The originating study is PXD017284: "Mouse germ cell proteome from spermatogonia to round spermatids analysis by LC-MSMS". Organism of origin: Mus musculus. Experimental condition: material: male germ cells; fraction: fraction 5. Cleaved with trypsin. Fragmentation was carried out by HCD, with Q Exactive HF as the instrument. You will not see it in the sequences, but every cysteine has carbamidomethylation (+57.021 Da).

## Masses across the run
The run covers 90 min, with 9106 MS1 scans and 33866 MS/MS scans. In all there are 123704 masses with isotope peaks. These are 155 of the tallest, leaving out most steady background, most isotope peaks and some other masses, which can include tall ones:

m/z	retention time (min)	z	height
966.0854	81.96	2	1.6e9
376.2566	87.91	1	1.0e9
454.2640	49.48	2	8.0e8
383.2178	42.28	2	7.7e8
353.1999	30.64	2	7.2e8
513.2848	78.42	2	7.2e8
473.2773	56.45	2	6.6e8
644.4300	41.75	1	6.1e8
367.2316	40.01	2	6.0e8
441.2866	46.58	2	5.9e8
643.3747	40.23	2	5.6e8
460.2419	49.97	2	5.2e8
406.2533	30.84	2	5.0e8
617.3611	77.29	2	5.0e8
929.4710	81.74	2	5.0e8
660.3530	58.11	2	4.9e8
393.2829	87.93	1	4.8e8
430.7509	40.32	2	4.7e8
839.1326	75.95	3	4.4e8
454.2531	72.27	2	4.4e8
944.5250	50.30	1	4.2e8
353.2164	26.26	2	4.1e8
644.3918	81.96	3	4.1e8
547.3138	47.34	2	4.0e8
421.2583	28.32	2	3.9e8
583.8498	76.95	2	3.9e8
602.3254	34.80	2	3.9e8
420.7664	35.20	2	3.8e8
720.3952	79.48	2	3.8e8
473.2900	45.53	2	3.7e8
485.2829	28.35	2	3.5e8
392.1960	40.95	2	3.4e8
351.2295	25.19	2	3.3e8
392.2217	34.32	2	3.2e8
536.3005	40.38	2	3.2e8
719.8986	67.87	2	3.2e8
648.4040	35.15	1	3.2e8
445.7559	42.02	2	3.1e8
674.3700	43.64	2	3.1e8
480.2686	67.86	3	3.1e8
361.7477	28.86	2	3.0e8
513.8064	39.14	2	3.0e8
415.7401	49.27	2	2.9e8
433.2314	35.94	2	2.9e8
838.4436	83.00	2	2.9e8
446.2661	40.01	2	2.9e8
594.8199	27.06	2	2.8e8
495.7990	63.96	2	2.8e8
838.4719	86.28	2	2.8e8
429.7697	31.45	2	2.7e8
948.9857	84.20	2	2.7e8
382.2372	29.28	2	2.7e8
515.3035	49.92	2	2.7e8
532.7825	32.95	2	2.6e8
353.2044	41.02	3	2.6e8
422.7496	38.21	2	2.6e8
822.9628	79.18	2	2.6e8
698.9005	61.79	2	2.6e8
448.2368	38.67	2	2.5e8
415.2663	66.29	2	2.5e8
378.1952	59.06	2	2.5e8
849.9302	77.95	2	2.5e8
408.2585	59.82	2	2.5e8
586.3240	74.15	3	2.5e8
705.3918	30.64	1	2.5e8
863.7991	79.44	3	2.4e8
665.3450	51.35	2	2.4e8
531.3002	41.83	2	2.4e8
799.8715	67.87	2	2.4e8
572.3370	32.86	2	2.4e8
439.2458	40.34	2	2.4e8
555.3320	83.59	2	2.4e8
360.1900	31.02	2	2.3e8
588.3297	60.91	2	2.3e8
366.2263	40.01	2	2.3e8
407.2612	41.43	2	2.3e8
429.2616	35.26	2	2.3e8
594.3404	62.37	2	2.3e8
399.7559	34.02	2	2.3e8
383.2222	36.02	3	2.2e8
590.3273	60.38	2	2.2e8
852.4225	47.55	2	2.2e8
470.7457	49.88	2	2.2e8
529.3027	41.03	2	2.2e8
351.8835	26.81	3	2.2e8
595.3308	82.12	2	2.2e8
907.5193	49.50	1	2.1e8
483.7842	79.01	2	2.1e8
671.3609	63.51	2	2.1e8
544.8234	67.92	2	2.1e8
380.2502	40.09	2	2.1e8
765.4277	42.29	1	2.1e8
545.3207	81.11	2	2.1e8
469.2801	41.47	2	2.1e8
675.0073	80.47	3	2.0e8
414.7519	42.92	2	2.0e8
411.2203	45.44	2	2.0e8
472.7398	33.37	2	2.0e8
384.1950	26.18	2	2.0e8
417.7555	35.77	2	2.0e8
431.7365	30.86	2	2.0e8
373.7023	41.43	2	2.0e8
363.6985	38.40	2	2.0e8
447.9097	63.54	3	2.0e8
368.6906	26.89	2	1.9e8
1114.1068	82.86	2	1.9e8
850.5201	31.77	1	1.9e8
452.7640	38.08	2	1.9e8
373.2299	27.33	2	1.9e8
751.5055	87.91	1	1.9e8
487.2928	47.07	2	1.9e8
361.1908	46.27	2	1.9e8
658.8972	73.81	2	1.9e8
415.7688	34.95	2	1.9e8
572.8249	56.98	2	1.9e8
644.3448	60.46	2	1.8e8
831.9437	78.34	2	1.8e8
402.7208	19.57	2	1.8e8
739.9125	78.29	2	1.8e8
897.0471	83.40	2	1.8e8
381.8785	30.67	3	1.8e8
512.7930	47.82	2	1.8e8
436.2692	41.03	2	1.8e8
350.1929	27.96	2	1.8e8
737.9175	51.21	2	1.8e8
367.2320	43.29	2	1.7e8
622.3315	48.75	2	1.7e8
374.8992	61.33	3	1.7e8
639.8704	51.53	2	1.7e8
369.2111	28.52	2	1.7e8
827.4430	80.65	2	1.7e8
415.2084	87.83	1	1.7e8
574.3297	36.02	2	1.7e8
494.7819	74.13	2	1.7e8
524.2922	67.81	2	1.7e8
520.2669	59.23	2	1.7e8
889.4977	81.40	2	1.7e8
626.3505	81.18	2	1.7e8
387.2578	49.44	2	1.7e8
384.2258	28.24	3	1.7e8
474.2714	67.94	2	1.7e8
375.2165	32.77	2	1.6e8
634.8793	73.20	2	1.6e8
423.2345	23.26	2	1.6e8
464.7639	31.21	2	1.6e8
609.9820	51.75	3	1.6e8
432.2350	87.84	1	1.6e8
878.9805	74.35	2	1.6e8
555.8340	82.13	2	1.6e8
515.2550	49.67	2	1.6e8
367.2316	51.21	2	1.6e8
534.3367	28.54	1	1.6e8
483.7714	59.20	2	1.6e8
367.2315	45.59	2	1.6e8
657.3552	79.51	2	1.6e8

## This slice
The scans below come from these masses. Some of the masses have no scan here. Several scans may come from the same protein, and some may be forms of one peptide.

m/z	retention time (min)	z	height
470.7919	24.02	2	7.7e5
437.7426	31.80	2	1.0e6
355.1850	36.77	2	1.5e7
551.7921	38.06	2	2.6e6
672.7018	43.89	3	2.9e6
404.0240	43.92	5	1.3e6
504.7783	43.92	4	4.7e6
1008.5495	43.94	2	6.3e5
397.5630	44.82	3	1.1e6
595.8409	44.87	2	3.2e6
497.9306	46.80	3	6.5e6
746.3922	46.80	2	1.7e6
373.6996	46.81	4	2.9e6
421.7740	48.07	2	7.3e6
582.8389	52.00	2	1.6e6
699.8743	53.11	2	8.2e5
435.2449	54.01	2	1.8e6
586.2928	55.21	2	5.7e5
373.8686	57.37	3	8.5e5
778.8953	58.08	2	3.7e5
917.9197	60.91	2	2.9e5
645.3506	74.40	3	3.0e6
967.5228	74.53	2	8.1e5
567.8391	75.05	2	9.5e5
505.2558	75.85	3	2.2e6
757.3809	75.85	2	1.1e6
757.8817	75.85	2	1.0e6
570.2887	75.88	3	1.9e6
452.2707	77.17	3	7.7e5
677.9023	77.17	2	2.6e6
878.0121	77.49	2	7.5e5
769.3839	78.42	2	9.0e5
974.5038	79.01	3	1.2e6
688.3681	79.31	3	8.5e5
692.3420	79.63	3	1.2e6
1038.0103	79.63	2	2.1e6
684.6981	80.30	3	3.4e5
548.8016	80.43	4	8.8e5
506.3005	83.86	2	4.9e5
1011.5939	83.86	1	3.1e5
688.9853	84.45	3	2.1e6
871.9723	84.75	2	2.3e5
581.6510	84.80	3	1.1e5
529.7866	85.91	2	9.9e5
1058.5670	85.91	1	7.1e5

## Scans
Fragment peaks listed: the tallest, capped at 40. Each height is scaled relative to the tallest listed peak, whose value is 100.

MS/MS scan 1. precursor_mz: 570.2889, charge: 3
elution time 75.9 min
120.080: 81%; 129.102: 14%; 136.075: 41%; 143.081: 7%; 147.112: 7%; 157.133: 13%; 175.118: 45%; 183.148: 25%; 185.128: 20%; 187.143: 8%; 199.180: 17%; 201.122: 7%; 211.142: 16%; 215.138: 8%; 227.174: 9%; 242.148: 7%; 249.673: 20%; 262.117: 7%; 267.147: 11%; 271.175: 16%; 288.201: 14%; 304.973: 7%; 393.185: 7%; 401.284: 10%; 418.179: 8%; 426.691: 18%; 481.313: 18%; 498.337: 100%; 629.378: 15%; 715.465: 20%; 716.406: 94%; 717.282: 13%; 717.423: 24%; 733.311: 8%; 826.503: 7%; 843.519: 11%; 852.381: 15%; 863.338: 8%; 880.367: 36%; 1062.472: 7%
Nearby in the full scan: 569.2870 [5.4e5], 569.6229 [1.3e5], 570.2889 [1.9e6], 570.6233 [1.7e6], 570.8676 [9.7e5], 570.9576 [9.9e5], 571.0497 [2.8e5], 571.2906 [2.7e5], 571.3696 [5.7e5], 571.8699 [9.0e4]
Possible peptides:
  FNFHGNYISMPILR [99%]
Protein: Preferentially expressed antigen in melanoma-like protein 1 (Pramel1, Q99MW3)
Annotated peaks:
immonium F 120.080
immonium Y 136.075
y1 175.118
internal PI-CO 183.148
internal IL-CO 199.180
internal IS 201.122
internal PI 211.142
internal IL 227.174
y4²⁺ 249.673
b2 262.117
y2-NH3 271.175
y2 288.201
y3 401.284
y4-NH3 481.313
y4 498.337
y5 629.378
y6 716.406
b7-NH3 863.338
b7 880.367
b9-H2O 1062.472

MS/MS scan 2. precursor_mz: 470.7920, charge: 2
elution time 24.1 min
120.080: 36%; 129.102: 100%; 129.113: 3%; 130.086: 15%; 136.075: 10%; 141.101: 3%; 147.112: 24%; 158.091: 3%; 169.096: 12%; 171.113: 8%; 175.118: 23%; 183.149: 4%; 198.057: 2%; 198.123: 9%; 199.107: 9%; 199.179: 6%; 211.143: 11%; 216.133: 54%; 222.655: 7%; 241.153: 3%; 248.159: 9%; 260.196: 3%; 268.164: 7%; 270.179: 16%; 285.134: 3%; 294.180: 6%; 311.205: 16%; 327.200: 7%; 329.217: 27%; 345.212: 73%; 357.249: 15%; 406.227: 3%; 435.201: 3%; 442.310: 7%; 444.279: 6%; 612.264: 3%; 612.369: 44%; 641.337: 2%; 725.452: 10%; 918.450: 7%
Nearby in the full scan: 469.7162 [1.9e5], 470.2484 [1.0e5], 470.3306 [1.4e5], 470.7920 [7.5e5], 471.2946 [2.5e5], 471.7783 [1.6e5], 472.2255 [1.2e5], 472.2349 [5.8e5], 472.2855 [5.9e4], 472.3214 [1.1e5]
Possible peptides:
  SKIPAVPTK [99%]
Protein: Valine--tRNA ligase, mitochondrial (Vars2, Q3U2A8)
Annotated peaks:
y1-H2O 129.102
y1-NH3 130.086
internal PA-CO 141.101
y1 147.112
internal PA 169.096
internal AV 171.113
internal IP-CO 183.149
b2-H2O 198.123
b2-NH3 199.107
internal IP 211.143
b2 216.133
y2 248.159
internal PAV 268.164
b3-H2O 311.205
y3-H2O 327.200
b3 329.217
y3 345.212
y4 444.279
y6 612.369
y7 725.452

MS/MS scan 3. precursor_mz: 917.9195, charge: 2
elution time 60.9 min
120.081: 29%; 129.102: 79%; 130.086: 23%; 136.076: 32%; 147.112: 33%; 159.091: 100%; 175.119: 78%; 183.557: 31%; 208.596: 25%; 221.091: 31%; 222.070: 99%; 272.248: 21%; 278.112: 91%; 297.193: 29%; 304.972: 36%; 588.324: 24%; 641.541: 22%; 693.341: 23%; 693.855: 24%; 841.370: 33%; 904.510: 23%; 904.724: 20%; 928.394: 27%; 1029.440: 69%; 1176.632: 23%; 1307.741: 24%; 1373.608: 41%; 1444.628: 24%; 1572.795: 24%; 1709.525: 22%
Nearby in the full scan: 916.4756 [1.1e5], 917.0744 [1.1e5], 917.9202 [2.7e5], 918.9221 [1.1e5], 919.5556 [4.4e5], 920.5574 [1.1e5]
Possible peptides:
  GYGLASTGVTSGCYQWK [99%]
Protein: HECT-type E3 ubiquitin transferase (Herc1, E9PZP8)
Annotated peaks:
y1-H2O 129.102
y1-NH3 130.086
immonium Y 136.076
y1 147.112
immonium W 159.091
b2 221.091
b3 278.112
y7 928.394
y8 1029.440
y12 1373.608

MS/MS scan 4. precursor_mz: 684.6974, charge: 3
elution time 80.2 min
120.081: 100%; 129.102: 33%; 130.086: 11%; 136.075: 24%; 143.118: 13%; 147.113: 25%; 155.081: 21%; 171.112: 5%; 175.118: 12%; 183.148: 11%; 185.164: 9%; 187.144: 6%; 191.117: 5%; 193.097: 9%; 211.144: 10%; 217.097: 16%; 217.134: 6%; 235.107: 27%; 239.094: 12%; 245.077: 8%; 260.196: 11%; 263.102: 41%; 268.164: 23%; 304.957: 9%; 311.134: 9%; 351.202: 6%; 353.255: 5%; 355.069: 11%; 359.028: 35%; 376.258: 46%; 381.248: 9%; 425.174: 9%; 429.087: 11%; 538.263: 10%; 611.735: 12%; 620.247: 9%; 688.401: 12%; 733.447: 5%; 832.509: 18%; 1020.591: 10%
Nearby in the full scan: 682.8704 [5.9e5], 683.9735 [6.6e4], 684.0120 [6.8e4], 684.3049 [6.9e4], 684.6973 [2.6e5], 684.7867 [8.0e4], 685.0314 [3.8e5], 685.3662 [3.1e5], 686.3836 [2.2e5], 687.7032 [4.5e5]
Possible peptides:
  FDEPGLILM(+15.99)GFKPTVMLK [90%]
Protein: X-ray repair cross-complementing protein 6 (Xrcc6, P23475)
Annotated peaks:
immonium F 120.081
y1-H2O 129.102
y1-NH3 130.086
y1 147.113
a2 235.107
y2 260.196
b2 263.102
internal PGL 268.164
internal PGLI 381.248
y6 688.401
y9 1020.591

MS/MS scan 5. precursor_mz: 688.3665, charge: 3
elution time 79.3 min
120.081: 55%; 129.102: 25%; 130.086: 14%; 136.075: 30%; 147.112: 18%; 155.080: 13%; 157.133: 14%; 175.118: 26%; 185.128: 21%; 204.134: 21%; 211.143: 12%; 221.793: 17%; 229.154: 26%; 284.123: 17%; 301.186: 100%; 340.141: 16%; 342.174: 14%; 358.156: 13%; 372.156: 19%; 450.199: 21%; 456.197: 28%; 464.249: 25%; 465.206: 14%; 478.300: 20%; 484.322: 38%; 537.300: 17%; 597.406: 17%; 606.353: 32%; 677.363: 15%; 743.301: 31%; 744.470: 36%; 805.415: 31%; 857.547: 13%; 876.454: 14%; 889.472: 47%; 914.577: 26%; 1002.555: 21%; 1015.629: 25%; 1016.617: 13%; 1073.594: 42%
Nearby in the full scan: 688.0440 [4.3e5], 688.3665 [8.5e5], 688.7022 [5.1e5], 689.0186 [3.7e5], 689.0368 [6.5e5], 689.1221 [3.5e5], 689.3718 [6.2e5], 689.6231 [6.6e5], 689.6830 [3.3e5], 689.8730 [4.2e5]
Possible peptides: unknown

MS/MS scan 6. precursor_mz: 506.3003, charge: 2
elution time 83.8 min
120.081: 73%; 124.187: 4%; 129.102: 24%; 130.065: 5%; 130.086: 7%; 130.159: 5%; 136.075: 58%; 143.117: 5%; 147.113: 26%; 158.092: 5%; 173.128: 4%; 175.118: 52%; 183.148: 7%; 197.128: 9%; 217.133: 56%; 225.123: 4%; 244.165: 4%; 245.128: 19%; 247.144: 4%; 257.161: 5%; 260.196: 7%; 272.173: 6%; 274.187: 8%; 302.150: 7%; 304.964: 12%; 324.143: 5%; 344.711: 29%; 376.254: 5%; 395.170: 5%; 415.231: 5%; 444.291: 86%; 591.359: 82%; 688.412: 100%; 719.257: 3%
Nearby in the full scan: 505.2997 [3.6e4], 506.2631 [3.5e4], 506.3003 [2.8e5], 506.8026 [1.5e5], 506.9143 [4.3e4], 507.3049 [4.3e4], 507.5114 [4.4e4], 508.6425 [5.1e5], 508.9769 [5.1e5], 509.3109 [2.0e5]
Possible peptides:
  (-17.03)-QLVPFGLVR [99%]
Protein: NADPH:adrenodoxin oxidoreductase, mitochondrial (Fdxr, Q61578)
Annotated peaks:
immonium F 120.081
y1-NH3 158.092
y1 175.118
a2 197.128
internal PF-CO 217.133
b2 225.123
internal PF 245.128
y2-NH3 257.161
y2 274.187
internal PFG 302.150
y6²⁺ 344.711
internal PFGL 415.231
y4 444.291
y5 591.359
y6 688.412

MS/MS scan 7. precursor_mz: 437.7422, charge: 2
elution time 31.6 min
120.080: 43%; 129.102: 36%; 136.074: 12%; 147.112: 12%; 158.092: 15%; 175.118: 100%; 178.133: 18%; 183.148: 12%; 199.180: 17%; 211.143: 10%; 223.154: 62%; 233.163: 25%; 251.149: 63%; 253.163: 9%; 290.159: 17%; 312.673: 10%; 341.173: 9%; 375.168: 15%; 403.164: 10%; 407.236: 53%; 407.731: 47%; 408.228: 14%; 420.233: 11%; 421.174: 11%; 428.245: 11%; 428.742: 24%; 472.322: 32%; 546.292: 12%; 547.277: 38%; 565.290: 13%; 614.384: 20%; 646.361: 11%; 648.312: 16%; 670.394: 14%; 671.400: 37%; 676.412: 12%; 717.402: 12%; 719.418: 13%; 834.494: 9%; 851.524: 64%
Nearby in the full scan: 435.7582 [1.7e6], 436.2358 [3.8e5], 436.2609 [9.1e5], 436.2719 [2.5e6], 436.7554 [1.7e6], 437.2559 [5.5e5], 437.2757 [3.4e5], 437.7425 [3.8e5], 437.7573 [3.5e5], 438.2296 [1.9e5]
Possible peptides:
  ECLIALR [30%]
Protein: Glutathione S-transferase omega-2 (Gsto2, Q8K2Q2), if the peptide is right
Annotated peaks:
y1-NH3 158.092
y1 175.118
a3 375.168
b3 403.164
precursor-H2O²⁺ 428.742
y4 472.322

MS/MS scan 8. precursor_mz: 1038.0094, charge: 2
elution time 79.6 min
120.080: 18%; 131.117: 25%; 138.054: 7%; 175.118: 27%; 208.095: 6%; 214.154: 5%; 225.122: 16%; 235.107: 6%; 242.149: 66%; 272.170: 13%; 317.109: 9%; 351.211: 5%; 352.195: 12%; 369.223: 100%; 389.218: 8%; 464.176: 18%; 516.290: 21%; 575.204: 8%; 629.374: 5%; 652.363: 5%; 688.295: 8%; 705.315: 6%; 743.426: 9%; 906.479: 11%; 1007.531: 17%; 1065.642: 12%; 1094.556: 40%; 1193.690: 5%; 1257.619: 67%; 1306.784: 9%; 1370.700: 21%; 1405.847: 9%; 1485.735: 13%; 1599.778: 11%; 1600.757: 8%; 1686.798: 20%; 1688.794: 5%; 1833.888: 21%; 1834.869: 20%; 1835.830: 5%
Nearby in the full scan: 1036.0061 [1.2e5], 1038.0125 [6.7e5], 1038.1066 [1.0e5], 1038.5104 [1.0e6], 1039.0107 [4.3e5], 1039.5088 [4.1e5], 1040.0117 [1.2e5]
Possible peptides:
  LQFSNDIYSTYNLFPPR [99%]
Protein: m7GpppX diphosphatase (Dcps, Q9DAR7)
Annotated peaks:
immonium F 120.080
y1 175.118
a2 214.154
b2-NH3 225.122
internal FS 235.107
b2 242.149
y2 272.170
internal SND 317.109
y3-H2O 351.211
y3-NH3 352.195
y3 369.223
b3 389.218
internal FSND 464.176
y4 516.290
y5 629.374
b6-NH3 688.295
b6 705.315
y6 743.426
y7 906.479
y8 1007.531
y9 1094.556
y10 1257.619
y11 1370.700
y12 1485.735
y13 1599.778
y14 1686.798
b14-H2O 1688.794
y15 1833.888

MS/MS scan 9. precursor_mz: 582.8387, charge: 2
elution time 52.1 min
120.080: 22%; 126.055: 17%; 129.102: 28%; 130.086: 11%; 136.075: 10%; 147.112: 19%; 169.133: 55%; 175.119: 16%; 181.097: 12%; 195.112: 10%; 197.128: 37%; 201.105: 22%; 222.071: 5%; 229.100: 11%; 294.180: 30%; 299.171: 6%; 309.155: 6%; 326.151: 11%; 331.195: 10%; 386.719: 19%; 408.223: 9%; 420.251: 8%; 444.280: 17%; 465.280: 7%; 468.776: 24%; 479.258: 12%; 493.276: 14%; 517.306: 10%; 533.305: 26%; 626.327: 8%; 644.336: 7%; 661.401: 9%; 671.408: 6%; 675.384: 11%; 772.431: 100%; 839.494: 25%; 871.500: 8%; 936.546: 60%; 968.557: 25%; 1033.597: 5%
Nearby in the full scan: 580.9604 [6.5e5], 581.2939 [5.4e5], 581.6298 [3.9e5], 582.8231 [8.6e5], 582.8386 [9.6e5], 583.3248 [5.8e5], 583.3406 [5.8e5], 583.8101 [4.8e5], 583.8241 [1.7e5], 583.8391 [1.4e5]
Possible peptides:
  VPPVPPNVAFK [98%]
Protein: Metal-response element-binding transcription factor 2 (Mtf2, Q02395)
Annotated peaks:
immonium F 120.080
y1-H2O 129.102
y1-NH3 130.086
y1 147.112
a2 169.133
internal PP 195.112
b2 197.128
b3 294.180
internal PPN 309.155
y7²⁺ 386.719
internal VPPN 408.223
internal PPNVA 479.258
y10²⁺ 533.305
internal PPNVAF 626.327
y6 675.384
y7 772.431
b9 871.500
y9 968.557
Likely co-fragmented peptide: MPPPANLPSLK/2 at m/z 582.82, with b2 229.100, b3 326.151, y4 444.280, y6 671.408, y8 839.494, y9 936.546, y10 1033.597

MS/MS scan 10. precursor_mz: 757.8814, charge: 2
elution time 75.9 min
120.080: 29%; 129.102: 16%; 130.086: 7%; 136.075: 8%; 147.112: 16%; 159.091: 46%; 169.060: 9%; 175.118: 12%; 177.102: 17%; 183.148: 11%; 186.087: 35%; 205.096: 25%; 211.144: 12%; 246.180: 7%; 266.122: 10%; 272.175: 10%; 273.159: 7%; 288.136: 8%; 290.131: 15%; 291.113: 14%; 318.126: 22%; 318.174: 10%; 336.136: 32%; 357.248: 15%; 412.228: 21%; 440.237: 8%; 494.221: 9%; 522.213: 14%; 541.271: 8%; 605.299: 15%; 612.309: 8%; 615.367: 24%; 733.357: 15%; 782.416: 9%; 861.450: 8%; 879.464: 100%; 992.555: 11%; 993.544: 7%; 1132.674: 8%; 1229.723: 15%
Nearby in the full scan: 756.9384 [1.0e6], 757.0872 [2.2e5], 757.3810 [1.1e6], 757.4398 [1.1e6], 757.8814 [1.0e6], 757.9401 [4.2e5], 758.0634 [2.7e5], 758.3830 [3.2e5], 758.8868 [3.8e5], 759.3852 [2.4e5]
Possible peptides:
  GFMWLPGLAEHQK via the M+1 peak [99%]
Protein: Zinc finger protein 597 (Zfp597, E9Q6S0)
Annotated peaks:
immonium F 120.080
y1-H2O 129.102
y1-NH3 130.086
y1 147.112
immonium W 159.091
a2 177.102
internal LP-CO 183.148
b2 205.096
internal LP 211.144
internal HQ 266.122
b3-H2O 318.126
b3 336.136
y3 412.228
y8²⁺ 440.237
a4 494.221
b4 522.213
y4 541.271
internal PGLAEH 605.299
y5 612.309
y7 782.416
y8-H2O 861.450
y8 879.464
y9 992.555

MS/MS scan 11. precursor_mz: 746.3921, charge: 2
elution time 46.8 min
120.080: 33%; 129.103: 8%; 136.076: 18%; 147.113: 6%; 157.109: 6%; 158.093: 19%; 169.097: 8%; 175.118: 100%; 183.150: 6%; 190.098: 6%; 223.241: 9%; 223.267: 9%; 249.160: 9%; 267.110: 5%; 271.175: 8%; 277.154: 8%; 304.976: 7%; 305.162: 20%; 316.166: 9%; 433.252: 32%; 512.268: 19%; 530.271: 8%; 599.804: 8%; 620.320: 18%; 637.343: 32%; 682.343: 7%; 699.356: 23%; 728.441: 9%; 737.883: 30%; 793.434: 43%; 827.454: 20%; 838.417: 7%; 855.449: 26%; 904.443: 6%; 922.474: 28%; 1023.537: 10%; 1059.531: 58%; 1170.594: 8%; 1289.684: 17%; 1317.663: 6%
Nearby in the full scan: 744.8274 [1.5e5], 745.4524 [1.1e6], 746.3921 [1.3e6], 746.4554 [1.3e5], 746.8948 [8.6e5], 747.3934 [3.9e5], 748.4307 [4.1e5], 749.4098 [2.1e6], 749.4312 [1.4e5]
Possible peptides:
  IYRHEGVPAFFR [99%]
Protein: ADP/ATP translocase 4 (Slc25a31, Q3V132)
Annotated peaks:
immonium F 120.080
immonium Y 136.076
y1-H2O 157.109
y1-NH3 158.093
internal PA 169.097
y1 175.118
a2 249.160
internal HE 267.110
b2 277.154
y2-NH3 305.162
internal PAF 316.166
b3 433.252
b9²⁺ 512.268
y9²⁺ 530.271
y10-NH3²⁺ 599.804
y5-NH3 620.320
y5 637.343
b5 699.356
precursor-NH3²⁺ 737.883
y7 793.434
a7 827.454
b7-NH3 838.417
b7 855.449
y8 922.474
b9 1023.537
y9 1059.531
b10 1170.594
b11 1317.663

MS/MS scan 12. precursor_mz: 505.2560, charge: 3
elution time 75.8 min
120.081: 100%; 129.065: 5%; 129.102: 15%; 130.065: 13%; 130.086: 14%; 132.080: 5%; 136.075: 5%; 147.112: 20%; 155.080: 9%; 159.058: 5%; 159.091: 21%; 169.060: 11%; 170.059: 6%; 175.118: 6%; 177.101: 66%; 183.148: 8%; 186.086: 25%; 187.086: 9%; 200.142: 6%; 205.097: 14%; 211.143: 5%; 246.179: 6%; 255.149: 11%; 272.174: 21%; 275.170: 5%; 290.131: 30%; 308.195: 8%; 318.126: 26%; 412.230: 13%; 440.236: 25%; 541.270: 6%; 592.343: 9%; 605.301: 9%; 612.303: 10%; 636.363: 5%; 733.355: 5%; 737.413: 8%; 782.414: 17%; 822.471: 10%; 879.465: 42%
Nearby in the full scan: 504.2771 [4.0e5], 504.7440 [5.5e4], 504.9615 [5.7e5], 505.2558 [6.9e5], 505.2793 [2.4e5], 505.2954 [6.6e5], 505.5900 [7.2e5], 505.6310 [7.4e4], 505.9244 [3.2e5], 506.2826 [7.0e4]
Possible peptides:
  GFMWLPGLAEHQK [99%]
Protein: Zinc finger protein 597 (Zfp597, E9Q6S0)
Annotated peaks:
immonium F 120.081
y1-H2O 129.102
y1-NH3 130.086
y1 147.112
internal PG 155.080
immonium W 159.091
a2 177.101
internal LP-CO 183.148
b2-H2O 187.086
b2 205.097
internal LP 211.143
y2 275.170
b3-H2O 318.126
y3 412.230
y8²⁺ 440.236
y4 541.270
internal PGLAEH 605.301
y5 612.303
y7 782.414
y8 879.465

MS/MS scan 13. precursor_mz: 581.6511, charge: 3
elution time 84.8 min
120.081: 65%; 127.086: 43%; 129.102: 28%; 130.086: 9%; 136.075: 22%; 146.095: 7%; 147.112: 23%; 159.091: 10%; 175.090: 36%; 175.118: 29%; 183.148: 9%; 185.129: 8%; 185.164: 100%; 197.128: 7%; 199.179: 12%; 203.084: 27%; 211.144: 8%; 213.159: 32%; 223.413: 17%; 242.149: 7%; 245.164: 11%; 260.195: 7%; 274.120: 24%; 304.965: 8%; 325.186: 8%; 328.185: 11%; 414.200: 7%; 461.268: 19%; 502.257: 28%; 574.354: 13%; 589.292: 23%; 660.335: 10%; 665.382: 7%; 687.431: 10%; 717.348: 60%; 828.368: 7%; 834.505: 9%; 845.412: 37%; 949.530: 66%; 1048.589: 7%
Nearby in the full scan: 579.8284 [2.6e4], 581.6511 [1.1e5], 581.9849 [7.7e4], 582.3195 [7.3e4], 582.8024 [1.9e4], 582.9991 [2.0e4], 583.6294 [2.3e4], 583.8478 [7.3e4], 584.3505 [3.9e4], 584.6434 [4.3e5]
Possible peptides:
  AMALLTALLQGASPTER [99%]
Protein: Engulfment and cell motility protein 3 (Elmo3, Q8BYZ7)
Annotated peaks:
a2 175.090
y1 175.118
b2 203.084
b3 274.120
y8-H2O²⁺ 414.200
y4 502.257
y5 589.292
y6 660.335
y7 717.348
y8-NH3 828.368
y8 845.412

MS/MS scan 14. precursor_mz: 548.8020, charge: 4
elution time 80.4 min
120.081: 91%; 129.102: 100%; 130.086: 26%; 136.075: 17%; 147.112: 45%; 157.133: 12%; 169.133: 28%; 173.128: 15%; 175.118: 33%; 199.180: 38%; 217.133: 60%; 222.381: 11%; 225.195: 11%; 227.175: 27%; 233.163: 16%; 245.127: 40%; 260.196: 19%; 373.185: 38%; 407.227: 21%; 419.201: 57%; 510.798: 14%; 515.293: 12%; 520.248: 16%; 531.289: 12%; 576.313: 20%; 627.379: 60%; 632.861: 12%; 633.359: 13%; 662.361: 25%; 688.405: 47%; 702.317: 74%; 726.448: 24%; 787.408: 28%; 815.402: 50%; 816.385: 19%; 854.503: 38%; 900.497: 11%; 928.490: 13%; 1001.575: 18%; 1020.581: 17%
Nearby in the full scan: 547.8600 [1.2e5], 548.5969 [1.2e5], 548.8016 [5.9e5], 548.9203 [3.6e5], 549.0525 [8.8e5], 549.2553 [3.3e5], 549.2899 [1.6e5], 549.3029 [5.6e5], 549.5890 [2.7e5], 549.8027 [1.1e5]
Relative to scan 4, the neutral mass is about 140.11 Da heavier. Shared peaks include that scan's y1, y2, y6 and y9.
Possible peptides:
  RFDEPGLILMGFKPTVMLK [99%]
Protein: X-ray repair cross-complementing protein 6 (Xrcc6, P23475)
Annotated peaks:
immonium F 120.081
y1-H2O 129.102
y1-NH3 130.086
y1 147.112
y2 260.196
b3 419.201
y9²⁺ 510.798
y10²⁺ 576.313
y11²⁺ 632.861
y11²⁺ isotope 633.359
y6 688.405
b6 702.317
a7 787.408
b7 815.402
a8 900.497
b8 928.490
y9 1020.581

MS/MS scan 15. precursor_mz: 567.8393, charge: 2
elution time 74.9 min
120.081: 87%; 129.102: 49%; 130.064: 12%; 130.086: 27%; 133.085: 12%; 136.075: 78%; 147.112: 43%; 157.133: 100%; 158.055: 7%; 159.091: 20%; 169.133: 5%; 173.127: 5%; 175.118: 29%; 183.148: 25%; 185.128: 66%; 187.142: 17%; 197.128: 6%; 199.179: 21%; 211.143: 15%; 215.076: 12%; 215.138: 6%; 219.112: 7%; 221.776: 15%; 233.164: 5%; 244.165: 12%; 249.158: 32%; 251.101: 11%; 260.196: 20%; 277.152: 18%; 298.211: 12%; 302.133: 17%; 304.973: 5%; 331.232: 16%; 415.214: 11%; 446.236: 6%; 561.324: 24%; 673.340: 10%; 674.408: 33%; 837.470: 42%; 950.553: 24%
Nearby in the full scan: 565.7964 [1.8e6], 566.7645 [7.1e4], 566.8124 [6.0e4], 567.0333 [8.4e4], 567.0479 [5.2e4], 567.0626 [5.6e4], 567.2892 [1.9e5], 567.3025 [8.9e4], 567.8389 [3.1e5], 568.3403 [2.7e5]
Possible peptides:
  ALLYLTEALK [99%]
Protein: Fanconi anemia group G protein homolog (Fancg, Q9EQR6)
Annotated peaks:
y1-H2O 129.102
y1-NH3 130.086
immonium Y 136.075
y1 147.112
a2 157.133
b2 185.128
internal LT-CO 187.142
internal LT-H2O 197.128
internal LT 215.138
internal LY-CO 249.158
y2 260.196
internal LY 277.152
b3 298.211
internal TEA 302.133
y3 331.232
internal LTEA 415.214
y5 561.324
y6 674.408
y7 837.470
y8 950.553

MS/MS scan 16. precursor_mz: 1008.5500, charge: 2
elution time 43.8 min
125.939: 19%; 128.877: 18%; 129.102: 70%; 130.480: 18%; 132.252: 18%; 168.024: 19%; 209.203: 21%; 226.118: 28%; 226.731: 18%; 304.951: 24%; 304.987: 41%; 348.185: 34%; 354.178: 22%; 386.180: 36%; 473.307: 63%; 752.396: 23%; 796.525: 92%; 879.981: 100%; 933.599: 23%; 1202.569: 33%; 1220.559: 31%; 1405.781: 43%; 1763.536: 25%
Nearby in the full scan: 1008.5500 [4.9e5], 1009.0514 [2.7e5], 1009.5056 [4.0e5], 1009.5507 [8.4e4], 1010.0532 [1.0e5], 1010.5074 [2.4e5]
Possible peptides:
  EKPQQHSFTHPLLAAALK [90%]
Protein: Transducin beta-like protein 2 (Tbl2, Q9R099)
Annotated peaks:
y1-H2O 129.102
internal PQ 226.118
internal PQQ 354.178
internal FTH 386.180
y5 473.307
y8 796.525
y16²⁺ 879.981
y9 933.599
b10-H2O 1202.569
b10 1220.559
y13 1405.781

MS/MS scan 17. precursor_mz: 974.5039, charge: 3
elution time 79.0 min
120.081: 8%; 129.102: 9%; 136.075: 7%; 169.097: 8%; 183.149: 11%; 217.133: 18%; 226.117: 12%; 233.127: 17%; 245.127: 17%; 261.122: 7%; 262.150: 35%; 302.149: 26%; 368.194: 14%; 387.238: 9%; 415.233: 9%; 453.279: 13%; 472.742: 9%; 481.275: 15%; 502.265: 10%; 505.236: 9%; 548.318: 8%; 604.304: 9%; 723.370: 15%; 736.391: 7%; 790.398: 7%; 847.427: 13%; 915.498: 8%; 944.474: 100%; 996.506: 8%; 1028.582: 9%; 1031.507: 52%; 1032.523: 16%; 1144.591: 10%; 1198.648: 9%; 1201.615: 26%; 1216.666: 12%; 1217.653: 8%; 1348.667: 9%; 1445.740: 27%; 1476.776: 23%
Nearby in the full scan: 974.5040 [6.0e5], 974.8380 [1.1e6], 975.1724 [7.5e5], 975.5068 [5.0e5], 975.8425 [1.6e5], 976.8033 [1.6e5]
Possible peptides:
  AAGPAIPSHLLSTPYPFGLSPGSVVQDSR [99%]
Protein: Genetic suppressor element 1 (Gse1, Q3U3C9)
Annotated peaks:
immonium F 120.081
immonium Y 136.075
internal PA 169.097
internal AGP 226.117
internal PY-CO 233.127
y2-NH3 245.127
internal PY 261.122
y2 262.150
internal PFG 302.149
b5 368.194
internal PFGL 415.233
a6 453.279
y9²⁺ 472.742
b6 481.275
internal PFGLS 502.265
y4 505.236
internal PSHLL 548.318
y5 604.304
y14²⁺ 723.370
y7 790.398
y8 847.427
b10 915.498
y9 944.474
b11 1028.582
y10 1031.507
y11 1144.591
b13-H2O 1198.648
y12 1201.615
b13 1216.666
y13 1348.667
y14 1445.740
b15 1476.776

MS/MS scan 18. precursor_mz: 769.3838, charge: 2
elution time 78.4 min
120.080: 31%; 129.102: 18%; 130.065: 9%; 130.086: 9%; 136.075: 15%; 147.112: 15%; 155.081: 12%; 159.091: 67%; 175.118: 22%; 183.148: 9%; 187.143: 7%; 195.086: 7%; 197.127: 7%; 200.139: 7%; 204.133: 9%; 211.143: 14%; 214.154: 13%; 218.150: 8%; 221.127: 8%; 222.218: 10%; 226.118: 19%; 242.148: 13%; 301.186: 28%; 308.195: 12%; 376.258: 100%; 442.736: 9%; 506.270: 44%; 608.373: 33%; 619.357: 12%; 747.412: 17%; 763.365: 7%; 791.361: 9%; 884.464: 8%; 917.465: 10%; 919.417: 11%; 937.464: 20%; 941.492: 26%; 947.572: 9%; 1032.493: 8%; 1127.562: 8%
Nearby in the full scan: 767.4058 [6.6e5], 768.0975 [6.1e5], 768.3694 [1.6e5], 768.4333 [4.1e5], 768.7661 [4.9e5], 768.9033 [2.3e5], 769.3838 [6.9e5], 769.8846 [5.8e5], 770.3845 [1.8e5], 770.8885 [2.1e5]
Possible peptides:
  (-17.03)-QLWWGHQIPAYR [99%]
Protein: Valine--tRNA ligase, mitochondrial (Vars2, Q3U2A8)
Annotated peaks:
immonium Y 136.075
immonium W 159.091
y1 175.118
a2 197.127
y7²⁺ 442.736
y4 506.270
y5 619.357
y6 747.412
a6 763.365
b6 791.361
y7 884.464
b7 919.417
y8 941.492
b8 1032.493
y9 1127.562

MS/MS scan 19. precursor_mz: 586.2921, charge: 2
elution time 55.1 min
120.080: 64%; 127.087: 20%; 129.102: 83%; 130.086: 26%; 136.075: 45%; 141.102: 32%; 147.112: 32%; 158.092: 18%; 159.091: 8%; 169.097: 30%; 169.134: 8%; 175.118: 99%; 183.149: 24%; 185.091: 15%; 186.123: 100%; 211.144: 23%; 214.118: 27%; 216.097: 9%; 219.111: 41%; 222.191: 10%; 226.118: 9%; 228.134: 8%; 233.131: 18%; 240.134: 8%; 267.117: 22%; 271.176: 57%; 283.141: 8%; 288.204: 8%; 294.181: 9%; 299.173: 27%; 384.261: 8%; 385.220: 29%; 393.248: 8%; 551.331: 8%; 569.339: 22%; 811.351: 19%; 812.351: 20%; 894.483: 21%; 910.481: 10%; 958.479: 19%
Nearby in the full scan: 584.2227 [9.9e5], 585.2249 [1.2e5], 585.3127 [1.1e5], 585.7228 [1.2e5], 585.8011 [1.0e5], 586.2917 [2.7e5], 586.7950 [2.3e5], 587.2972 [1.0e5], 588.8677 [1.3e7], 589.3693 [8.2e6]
Possible peptides:
  NVSVM(+15.99)TMVFK [60%]
  NVSVMTM(+15.99)VFK [25%]
Protein: Translation initiation factor eIF2B subunit epsilon (Eif2b5, Q8CHW4)
Annotated peaks under the best match:
immonium F 120.080
y1-H2O 129.102
y1-NH3 130.086
y1 147.112
a2 186.123
b2 214.118
b3-H2O 283.141
y2 294.181
y3 393.248
y8 958.479

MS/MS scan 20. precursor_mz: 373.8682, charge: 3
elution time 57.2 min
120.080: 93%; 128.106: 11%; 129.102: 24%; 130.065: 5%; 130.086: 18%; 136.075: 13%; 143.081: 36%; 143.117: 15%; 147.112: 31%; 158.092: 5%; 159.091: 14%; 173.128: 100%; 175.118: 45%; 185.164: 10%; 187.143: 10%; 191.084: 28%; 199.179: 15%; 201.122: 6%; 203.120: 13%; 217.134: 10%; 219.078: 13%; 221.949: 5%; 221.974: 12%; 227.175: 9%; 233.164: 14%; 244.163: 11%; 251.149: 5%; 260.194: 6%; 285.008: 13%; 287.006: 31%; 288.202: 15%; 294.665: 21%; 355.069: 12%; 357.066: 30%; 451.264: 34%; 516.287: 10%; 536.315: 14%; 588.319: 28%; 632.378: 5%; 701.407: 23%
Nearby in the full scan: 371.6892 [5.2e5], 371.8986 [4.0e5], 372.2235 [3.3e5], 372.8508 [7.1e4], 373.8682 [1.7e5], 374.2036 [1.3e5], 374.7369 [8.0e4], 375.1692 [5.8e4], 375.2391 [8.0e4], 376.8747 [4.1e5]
Possible peptides:
  SLSMLHYLR [99%]
Protein: Genetic suppressor element 1 (Gse1, Q3U3C9)
Annotated peaks:
immonium Y 136.075
y1-NH3 158.092
a2 173.128
y1 175.118
b2 201.122
y2 288.202
y4²⁺ 294.665
y3 451.264
y4 588.319
y5 701.407

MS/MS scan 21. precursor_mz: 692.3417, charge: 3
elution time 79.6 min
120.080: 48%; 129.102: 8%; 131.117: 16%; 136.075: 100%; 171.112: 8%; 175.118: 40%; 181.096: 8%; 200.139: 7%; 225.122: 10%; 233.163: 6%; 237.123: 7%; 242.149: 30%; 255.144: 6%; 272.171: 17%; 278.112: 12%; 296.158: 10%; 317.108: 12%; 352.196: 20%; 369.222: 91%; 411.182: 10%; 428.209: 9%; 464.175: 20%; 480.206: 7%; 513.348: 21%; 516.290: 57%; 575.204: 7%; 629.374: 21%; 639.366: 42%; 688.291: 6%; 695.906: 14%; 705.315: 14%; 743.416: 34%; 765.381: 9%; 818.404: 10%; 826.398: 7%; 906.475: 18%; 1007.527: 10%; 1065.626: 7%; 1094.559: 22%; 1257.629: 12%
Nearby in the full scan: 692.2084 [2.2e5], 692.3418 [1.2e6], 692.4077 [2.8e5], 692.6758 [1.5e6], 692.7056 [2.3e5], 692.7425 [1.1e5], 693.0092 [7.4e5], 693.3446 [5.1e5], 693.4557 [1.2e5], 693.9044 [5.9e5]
Same neutral mass as scan 8, at another charge and at about the same time. The peaks in common include scan 8's y3, y4, y5, y6, y7, y8, y9 and y10.
Possible peptides:
  LQFSNDIYSTYNLFPPR [99%]
Protein: m7GpppX diphosphatase (Dcps, Q9DAR7)
Annotated peaks:
immonium F 120.080
immonium Y 136.075
y1 175.118
b2-NH3 225.122
b2 242.149
y2-NH3 255.144
y2 272.171
internal YN 278.112
internal SND 317.108
y3-NH3 352.196
y3 369.222
internal FSND 464.175
y4 516.290
y5 629.374
b6-NH3 688.291
b6 705.315
y6 743.416
b7 818.404
y7 906.475
y8 1007.527
y9 1094.559
y10 1257.629

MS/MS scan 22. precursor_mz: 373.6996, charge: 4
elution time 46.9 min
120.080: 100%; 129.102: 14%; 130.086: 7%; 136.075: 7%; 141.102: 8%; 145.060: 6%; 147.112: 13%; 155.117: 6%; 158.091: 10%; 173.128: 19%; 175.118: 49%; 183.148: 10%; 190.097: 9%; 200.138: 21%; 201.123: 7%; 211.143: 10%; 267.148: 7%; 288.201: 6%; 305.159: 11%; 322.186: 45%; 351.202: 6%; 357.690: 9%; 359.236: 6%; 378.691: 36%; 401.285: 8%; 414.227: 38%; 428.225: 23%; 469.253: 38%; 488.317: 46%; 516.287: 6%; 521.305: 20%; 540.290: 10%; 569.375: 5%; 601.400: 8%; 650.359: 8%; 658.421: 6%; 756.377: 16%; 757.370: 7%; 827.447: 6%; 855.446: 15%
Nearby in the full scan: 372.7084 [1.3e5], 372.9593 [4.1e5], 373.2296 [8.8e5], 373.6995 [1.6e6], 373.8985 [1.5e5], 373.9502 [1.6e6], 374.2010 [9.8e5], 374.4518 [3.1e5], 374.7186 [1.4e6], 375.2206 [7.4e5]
Possible peptides:
  IYRHEGVPAFFR [99%]
Protein: ADP/ATP translocase 4 (Slc25a31, Q3V132)
Annotated peaks:
immonium F 120.080
immonium Y 136.075
y1-NH3 158.091
y1 175.118
y2-NH3 305.159
y2 322.186
b6²⁺ 378.691
b7²⁺ 428.225
y3 469.253
y4 540.290
b6 756.377
a7 827.447
b7 855.446

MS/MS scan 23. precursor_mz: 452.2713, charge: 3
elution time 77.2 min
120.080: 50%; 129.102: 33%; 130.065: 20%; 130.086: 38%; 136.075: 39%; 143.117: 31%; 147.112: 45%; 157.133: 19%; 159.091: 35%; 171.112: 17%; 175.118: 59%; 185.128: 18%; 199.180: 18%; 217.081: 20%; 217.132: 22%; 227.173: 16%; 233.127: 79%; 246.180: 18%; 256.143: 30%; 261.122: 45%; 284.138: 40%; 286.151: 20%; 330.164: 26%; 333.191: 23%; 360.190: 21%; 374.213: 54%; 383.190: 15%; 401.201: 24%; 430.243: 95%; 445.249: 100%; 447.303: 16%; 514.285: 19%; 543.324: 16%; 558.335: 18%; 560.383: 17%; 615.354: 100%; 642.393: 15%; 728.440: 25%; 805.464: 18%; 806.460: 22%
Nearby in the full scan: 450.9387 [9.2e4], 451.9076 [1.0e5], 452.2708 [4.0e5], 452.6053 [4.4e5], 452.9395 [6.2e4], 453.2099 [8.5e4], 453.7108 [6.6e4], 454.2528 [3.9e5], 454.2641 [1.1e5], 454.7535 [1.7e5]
Possible peptides:
  LASELLLGLAAQR [99%]
Protein: HECT-type E3 ubiquitin transferase (Herc1, E9PZP8)
Annotated peaks:
a2 157.133
y1 175.118
b2 185.128
y2-NH3 286.151
internal SEL 330.164
y3 374.213
b4-H2O 383.190
b4 401.201
y4 445.249
b5 514.285
y5 558.335
y6 615.354
y7 728.440

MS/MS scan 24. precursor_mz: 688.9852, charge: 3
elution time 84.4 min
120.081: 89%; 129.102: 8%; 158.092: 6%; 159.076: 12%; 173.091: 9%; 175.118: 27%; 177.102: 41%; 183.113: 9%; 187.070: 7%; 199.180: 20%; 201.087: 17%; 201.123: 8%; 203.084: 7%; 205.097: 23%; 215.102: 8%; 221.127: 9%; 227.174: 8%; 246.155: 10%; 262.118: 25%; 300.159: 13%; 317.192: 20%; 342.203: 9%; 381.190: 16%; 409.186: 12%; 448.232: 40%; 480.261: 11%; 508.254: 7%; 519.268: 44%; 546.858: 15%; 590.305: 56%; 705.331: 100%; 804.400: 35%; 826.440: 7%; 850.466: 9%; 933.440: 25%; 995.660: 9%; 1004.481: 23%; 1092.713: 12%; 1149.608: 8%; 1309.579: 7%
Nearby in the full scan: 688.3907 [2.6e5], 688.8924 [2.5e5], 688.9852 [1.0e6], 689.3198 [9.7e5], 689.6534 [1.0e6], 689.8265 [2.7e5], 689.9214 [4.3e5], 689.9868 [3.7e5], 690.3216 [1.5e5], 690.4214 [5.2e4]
Possible peptides: unidentified

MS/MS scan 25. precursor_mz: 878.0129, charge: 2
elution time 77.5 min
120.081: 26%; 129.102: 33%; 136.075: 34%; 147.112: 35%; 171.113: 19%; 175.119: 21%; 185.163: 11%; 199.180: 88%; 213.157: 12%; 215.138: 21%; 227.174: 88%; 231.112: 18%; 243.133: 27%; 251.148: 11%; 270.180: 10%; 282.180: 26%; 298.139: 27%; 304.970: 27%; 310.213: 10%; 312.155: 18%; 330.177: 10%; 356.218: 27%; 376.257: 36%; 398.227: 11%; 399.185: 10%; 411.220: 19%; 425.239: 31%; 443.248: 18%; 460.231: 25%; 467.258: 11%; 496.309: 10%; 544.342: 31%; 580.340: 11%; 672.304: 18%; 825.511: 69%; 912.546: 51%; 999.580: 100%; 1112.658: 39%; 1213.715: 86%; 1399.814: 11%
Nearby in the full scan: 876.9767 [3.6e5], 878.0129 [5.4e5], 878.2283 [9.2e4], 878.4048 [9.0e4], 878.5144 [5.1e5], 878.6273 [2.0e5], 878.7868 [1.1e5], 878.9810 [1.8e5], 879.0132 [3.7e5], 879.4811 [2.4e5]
Possible peptides:
  LLESVTLSSPALGQLVK [99%]
Protein: Engulfment and cell motility protein 3 (Elmo3, Q8BYZ7)
Annotated peaks:
y1-H2O 129.102
y1 147.112
internal LG 171.113
internal LV-CO 185.163
a2 199.180
internal LV 213.157
internal TL 215.138
b2 227.174
internal LE 243.133
internal PAL 282.180
b3 356.218
b4-H2O 425.239
b4 443.248
internal PALGQ 467.258
y5 544.342
internal PALGQL 580.340
y8 825.511
y9 912.546
y10 999.580
y11 1112.658
y12 1213.715
y14 1399.814

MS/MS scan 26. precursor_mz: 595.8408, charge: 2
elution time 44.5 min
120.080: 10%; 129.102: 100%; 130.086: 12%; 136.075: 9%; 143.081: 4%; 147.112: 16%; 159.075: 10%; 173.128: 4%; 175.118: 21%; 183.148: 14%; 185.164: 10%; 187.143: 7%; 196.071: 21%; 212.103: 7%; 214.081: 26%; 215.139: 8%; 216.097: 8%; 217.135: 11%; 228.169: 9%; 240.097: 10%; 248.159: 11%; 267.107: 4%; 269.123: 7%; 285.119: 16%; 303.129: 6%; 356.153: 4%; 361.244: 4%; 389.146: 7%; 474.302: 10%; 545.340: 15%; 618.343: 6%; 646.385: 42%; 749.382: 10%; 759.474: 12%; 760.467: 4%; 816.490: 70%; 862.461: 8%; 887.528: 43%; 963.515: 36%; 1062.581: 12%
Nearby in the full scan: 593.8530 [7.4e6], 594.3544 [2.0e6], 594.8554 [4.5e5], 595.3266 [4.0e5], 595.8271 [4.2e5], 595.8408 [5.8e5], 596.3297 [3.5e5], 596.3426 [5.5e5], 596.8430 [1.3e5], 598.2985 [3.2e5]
Possible peptides:
  KVTLMEQLTK [99%]
Protein: Glucose 1,6-bisphosphate synthase (Pgm2l1, Q8CAA7)
Annotated peaks:
y1-H2O 129.102
y1-NH3 130.086
y1 147.112
b2 228.169
y2 248.159
y3 361.244
y5 618.343
y6 749.382
y7 862.461
y8 963.515
y9 1062.581

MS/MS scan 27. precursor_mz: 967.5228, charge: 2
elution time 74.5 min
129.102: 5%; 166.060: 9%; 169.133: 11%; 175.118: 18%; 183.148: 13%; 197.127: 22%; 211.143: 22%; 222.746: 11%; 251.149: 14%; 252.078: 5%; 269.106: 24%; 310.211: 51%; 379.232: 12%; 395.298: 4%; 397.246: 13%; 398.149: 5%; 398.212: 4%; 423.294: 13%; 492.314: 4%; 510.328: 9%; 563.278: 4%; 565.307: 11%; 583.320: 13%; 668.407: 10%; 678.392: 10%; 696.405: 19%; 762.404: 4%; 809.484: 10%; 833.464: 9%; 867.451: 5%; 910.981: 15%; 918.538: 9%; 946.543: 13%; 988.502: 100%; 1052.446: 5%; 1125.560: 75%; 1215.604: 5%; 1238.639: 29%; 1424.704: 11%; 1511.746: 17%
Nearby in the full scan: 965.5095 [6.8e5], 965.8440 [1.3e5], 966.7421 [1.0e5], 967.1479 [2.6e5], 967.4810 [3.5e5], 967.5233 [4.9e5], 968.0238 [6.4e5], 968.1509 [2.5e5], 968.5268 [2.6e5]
Possible peptides:
  IPVLSWIHPESQATVTR [99%]
Protein: Phosphatidylinositol-3,5-bisphosphate 3-phosphatase MTMR2 (Mtmr2, Q9Z2D1)
Annotated peaks:
internal PV-CO 169.133
y1 175.118
a2 183.148
internal PV 197.127
b2 211.143
internal IH 251.149
b3 310.211
a4 395.298
b4 423.294
b5-H2O 492.314
b5 510.328
y10²⁺ 563.278
internal PVLSW 583.320
a6 668.407
b6-H2O 678.392
b6 696.405
y7 762.404
b7 809.484
y16²⁺ 910.981
b8 946.543
y9 988.502
y10 1125.560
y11 1238.639
y12 1424.704
y13 1511.746

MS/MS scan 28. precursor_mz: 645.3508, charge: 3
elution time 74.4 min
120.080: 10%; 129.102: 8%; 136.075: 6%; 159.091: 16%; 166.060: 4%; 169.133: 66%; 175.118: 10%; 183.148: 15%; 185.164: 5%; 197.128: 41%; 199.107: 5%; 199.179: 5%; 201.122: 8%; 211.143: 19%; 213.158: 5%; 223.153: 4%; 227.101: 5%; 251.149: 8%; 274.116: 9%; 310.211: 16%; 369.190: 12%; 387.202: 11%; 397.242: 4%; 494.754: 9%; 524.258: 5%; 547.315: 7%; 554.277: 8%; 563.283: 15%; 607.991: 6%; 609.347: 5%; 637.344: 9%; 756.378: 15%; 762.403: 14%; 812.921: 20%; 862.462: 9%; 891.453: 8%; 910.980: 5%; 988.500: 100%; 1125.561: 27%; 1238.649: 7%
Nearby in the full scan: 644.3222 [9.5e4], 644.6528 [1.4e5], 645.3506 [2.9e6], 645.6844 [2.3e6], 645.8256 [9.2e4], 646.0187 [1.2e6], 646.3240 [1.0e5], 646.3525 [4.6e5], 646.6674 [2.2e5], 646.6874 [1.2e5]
The same neutral mass as scan 27, at another charge and at about the same time. The peaks in common include scan 27's b3, y1, y7, y9, y10, y10²⁺, y11 and y16²⁺.
Possible peptides:
  IPVLSWIHPESQATVTR [99%]
Protein: Phosphatidylinositol-3,5-bisphosphate 3-phosphatase MTMR2 (Mtmr2, Q9Z2D1)
Annotated peaks:
immonium W 159.091
internal PV-CO 169.133
y1 175.118
a2 183.148
internal VL-CO 185.164
internal PV 197.128
internal PE-CO 199.107
internal LS 201.122
b2 211.143
internal VL 213.158
internal IH-CO 223.153
internal PE 227.101
internal IH 251.149
internal SW 274.116
b3 310.211
internal LSW-H2O 369.190
internal LSW 387.202
internal PVLS 397.242
y9²⁺ 494.754
internal SWIH 524.258
y5 547.315
y10-H2O²⁺ 554.277
y10²⁺ 563.283
y13²⁺ 756.378
y7 762.403
y14²⁺ 812.921
y15²⁺ 862.462
y8 891.453
y16²⁺ 910.980
y9 988.500
y10 1125.561
y11 1238.649

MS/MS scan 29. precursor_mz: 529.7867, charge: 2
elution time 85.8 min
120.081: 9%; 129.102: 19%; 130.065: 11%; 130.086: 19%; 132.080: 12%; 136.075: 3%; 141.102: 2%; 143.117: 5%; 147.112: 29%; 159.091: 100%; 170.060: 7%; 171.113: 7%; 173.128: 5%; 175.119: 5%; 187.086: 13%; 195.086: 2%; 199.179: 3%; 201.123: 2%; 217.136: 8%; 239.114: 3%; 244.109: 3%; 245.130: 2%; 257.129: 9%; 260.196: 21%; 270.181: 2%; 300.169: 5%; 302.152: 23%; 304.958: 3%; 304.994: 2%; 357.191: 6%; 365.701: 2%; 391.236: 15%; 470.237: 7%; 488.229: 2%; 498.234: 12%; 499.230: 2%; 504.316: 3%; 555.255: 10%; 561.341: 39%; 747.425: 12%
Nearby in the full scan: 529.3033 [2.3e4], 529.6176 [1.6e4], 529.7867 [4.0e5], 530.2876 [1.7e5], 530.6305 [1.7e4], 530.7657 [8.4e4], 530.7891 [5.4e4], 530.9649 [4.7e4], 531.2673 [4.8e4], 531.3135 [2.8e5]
Possible peptides:
  (-17.03)-QSLWGLMIK [99%]
Protein: Translation initiation factor eIF2B subunit epsilon (Eif2b5, Q8CHW4)
Annotated peaks:
y1-H2O 129.102
y1-NH3 130.086
internal GL-CO 143.117
y1 147.112
immonium W 159.091
internal GL 171.113
internal SL-CO 173.128
internal SL 201.123
internal LM-CO 217.136
internal WG 244.109
internal LM 245.130
y2 260.196
internal LW 300.169
internal GLM 302.152
internal LWG 357.191
y6-NH3²⁺ 365.701
y3 391.236
a4 470.237
internal WGLM 488.229
b4 498.234
y4 504.316
b5 555.255
y5 561.341
y6 747.425

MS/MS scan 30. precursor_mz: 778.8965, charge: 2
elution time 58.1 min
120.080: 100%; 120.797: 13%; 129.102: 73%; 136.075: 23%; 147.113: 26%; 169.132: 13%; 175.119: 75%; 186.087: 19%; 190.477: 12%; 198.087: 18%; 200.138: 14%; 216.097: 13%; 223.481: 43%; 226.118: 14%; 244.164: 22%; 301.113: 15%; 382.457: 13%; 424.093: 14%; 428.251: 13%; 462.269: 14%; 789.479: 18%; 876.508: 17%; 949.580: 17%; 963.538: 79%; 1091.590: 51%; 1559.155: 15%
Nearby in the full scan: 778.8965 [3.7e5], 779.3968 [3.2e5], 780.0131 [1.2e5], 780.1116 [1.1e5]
Possible peptides:
  SSSGFQSSTLLTSVR [90%]
Protein: HECT-type E3 ubiquitin transferase (Herc1, E9PZP8)
Annotated peaks:
immonium F 120.080
y1 175.119
internal QS-H2O 198.087
internal QS 216.097
b4-H2O 301.113
y4 462.269
y7 789.479
y8 876.508
y9 963.538
y10 1091.590

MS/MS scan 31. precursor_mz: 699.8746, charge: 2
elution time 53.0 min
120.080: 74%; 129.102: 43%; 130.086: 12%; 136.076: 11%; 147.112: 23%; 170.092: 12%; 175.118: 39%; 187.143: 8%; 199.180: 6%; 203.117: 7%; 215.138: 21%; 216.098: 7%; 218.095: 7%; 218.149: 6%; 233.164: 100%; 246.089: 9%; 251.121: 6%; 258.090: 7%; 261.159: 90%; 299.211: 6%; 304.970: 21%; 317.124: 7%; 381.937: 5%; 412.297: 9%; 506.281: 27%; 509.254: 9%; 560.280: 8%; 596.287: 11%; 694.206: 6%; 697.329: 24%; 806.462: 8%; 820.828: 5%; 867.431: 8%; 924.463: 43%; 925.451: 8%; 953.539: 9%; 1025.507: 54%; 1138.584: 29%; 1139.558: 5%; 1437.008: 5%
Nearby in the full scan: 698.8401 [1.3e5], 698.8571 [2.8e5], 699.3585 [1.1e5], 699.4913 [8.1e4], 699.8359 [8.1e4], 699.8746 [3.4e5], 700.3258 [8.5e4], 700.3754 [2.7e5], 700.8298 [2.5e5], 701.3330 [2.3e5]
Possible peptides:
  LFITGGITSSSTSK [99%]
Protein: Kelch-like protein 15 (Klhl15, A2AAX3)
Annotated peaks:
immonium F 120.080
y1-H2O 129.102
y1-NH3 130.086
y1 147.112
internal IT-CO 187.143
internal IT 215.138
internal TGG 216.098
a2 233.164
b2 261.159
y5 509.254
y6 596.287
y7 697.329
y9 867.431
y10 924.463
y11 1025.507
y12 1138.584

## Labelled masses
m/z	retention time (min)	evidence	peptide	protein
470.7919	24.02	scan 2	SKIPAVPTK	Vars2
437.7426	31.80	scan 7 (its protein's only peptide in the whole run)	ECLIALR (only a guess)	Gsto2, if the peptide is right (rests on one peptide)
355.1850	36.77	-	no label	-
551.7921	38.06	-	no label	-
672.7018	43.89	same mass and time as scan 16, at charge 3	EKPQQHSFTHPLLAAALK	Tbl2
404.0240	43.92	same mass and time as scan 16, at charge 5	EKPQQHSFTHPLLAAALK	Tbl2
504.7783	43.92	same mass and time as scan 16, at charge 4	EKPQQHSFTHPLLAAALK	Tbl2
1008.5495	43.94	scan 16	EKPQQHSFTHPLLAAALK	Tbl2
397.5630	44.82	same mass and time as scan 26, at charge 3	KVTLMEQLTK	Pgm2l1
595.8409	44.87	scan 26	KVTLMEQLTK	Pgm2l1
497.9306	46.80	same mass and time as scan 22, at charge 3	IYRHEGVPAFFR	Slc25a31
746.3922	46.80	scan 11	IYRHEGVPAFFR	Slc25a31
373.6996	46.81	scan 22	IYRHEGVPAFFR	Slc25a31
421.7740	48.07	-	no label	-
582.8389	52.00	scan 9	VPPVPPNVAFK	Mtf2
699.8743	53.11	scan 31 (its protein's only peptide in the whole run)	LFITGGITSSSTSK	Klhl15 (rests on one peptide)
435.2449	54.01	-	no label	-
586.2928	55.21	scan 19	NVSVM(+15.99)TMVFK (site uncertain)	Eif2b5
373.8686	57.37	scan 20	SLSMLHYLR	Gse1
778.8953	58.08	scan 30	SSSGFQSSTLLTSVR	Herc1
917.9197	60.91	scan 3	GYGLASTGVTSGCYQWK	Herc1
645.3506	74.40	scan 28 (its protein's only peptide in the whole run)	IPVLSWIHPESQATVTR	Mtmr2 (rests on one peptide)
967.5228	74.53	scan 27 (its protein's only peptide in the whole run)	IPVLSWIHPESQATVTR	Mtmr2 (rests on one peptide)
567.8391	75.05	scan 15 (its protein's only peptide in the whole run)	ALLYLTEALK	Fancg (rests on one peptide)
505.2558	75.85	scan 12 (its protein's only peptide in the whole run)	GFMWLPGLAEHQK	Zfp597 (rests on one peptide)
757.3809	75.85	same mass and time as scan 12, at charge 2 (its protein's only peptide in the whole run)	GFMWLPGLAEHQK	Zfp597 (rests on one peptide)
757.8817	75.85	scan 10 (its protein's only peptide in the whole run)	GFMWLPGLAEHQK via the M+1 peak	Zfp597 (rests on one peptide)
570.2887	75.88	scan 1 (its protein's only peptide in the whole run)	FNFHGNYISMPILR	Pramel1 (rests on one peptide)
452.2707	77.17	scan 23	LASELLLGLAAQR	Herc1
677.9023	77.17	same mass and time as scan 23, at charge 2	LASELLLGLAAQR	Herc1
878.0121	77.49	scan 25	LLESVTLSSPALGQLVK	Elmo3
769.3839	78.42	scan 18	(-17.03)-QLWWGHQIPAYR	Vars2
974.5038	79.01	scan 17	AAGPAIPSHLLSTPYPFGLSPGSVVQDSR	Gse1
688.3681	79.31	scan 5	no label	-
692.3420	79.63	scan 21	LQFSNDIYSTYNLFPPR	Dcps
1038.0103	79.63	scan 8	LQFSNDIYSTYNLFPPR	Dcps
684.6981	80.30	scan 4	FDEPGLILM(+15.99)GFKPTVMLK	Xrcc6
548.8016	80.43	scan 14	RFDEPGLILMGFKPTVMLK	Xrcc6
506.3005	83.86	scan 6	(-17.03)-QLVPFGLVR	Fdxr
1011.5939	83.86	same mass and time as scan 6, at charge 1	(-17.03)-QLVPFGLVR	Fdxr
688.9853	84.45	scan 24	no label	-
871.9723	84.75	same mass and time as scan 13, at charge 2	AMALLTALLQGASPTER	Elmo3
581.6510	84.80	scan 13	AMALLTALLQGASPTER	Elmo3
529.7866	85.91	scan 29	(-17.03)-QSLWGLMIK	Eif2b5
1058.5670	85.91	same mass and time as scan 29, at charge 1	(-17.03)-QSLWGLMIK	Eif2b5

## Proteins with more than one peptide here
- Scans 2 and 18: 2 peptides of Valine--tRNA ligase, mitochondrial (Vars2, Q3U2A8). These scans cover residues 66-74 and 526-537 of its 1060 residues.
- Scans 3, 23 and 30: 3 peptides of HECT-type E3 ubiquitin transferase (Herc1, E9PZP8). These scans cover residues 246-258, 1664-1678 and 2057-2073 of its 4859 residues.
- Scans 4 and 14: 2 peptides of X-ray repair cross-complementing protein 6 (Xrcc6, P23475). These scans cover residues 337-355 of its 608 residues.
- Scans 13 and 25: 2 peptides of Engulfment and cell motility protein 3 (Elmo3, Q8BYZ7). These scans cover residues 192-208 and 231-247 of its 720 residues.
- Scans 17 and 20: 2 peptides of Genetic suppressor element 1 (Gse1, Q3U3C9). These scans cover residues 167-195 and 983-991 of its 1213 residues.
- Scans 19 and 29: 2 peptides of Translation initiation factor eIF2B subunit epsilon (Eif2b5, Q8CHW4). These scans cover residues 173-182 and 508-516 of its 717 residues.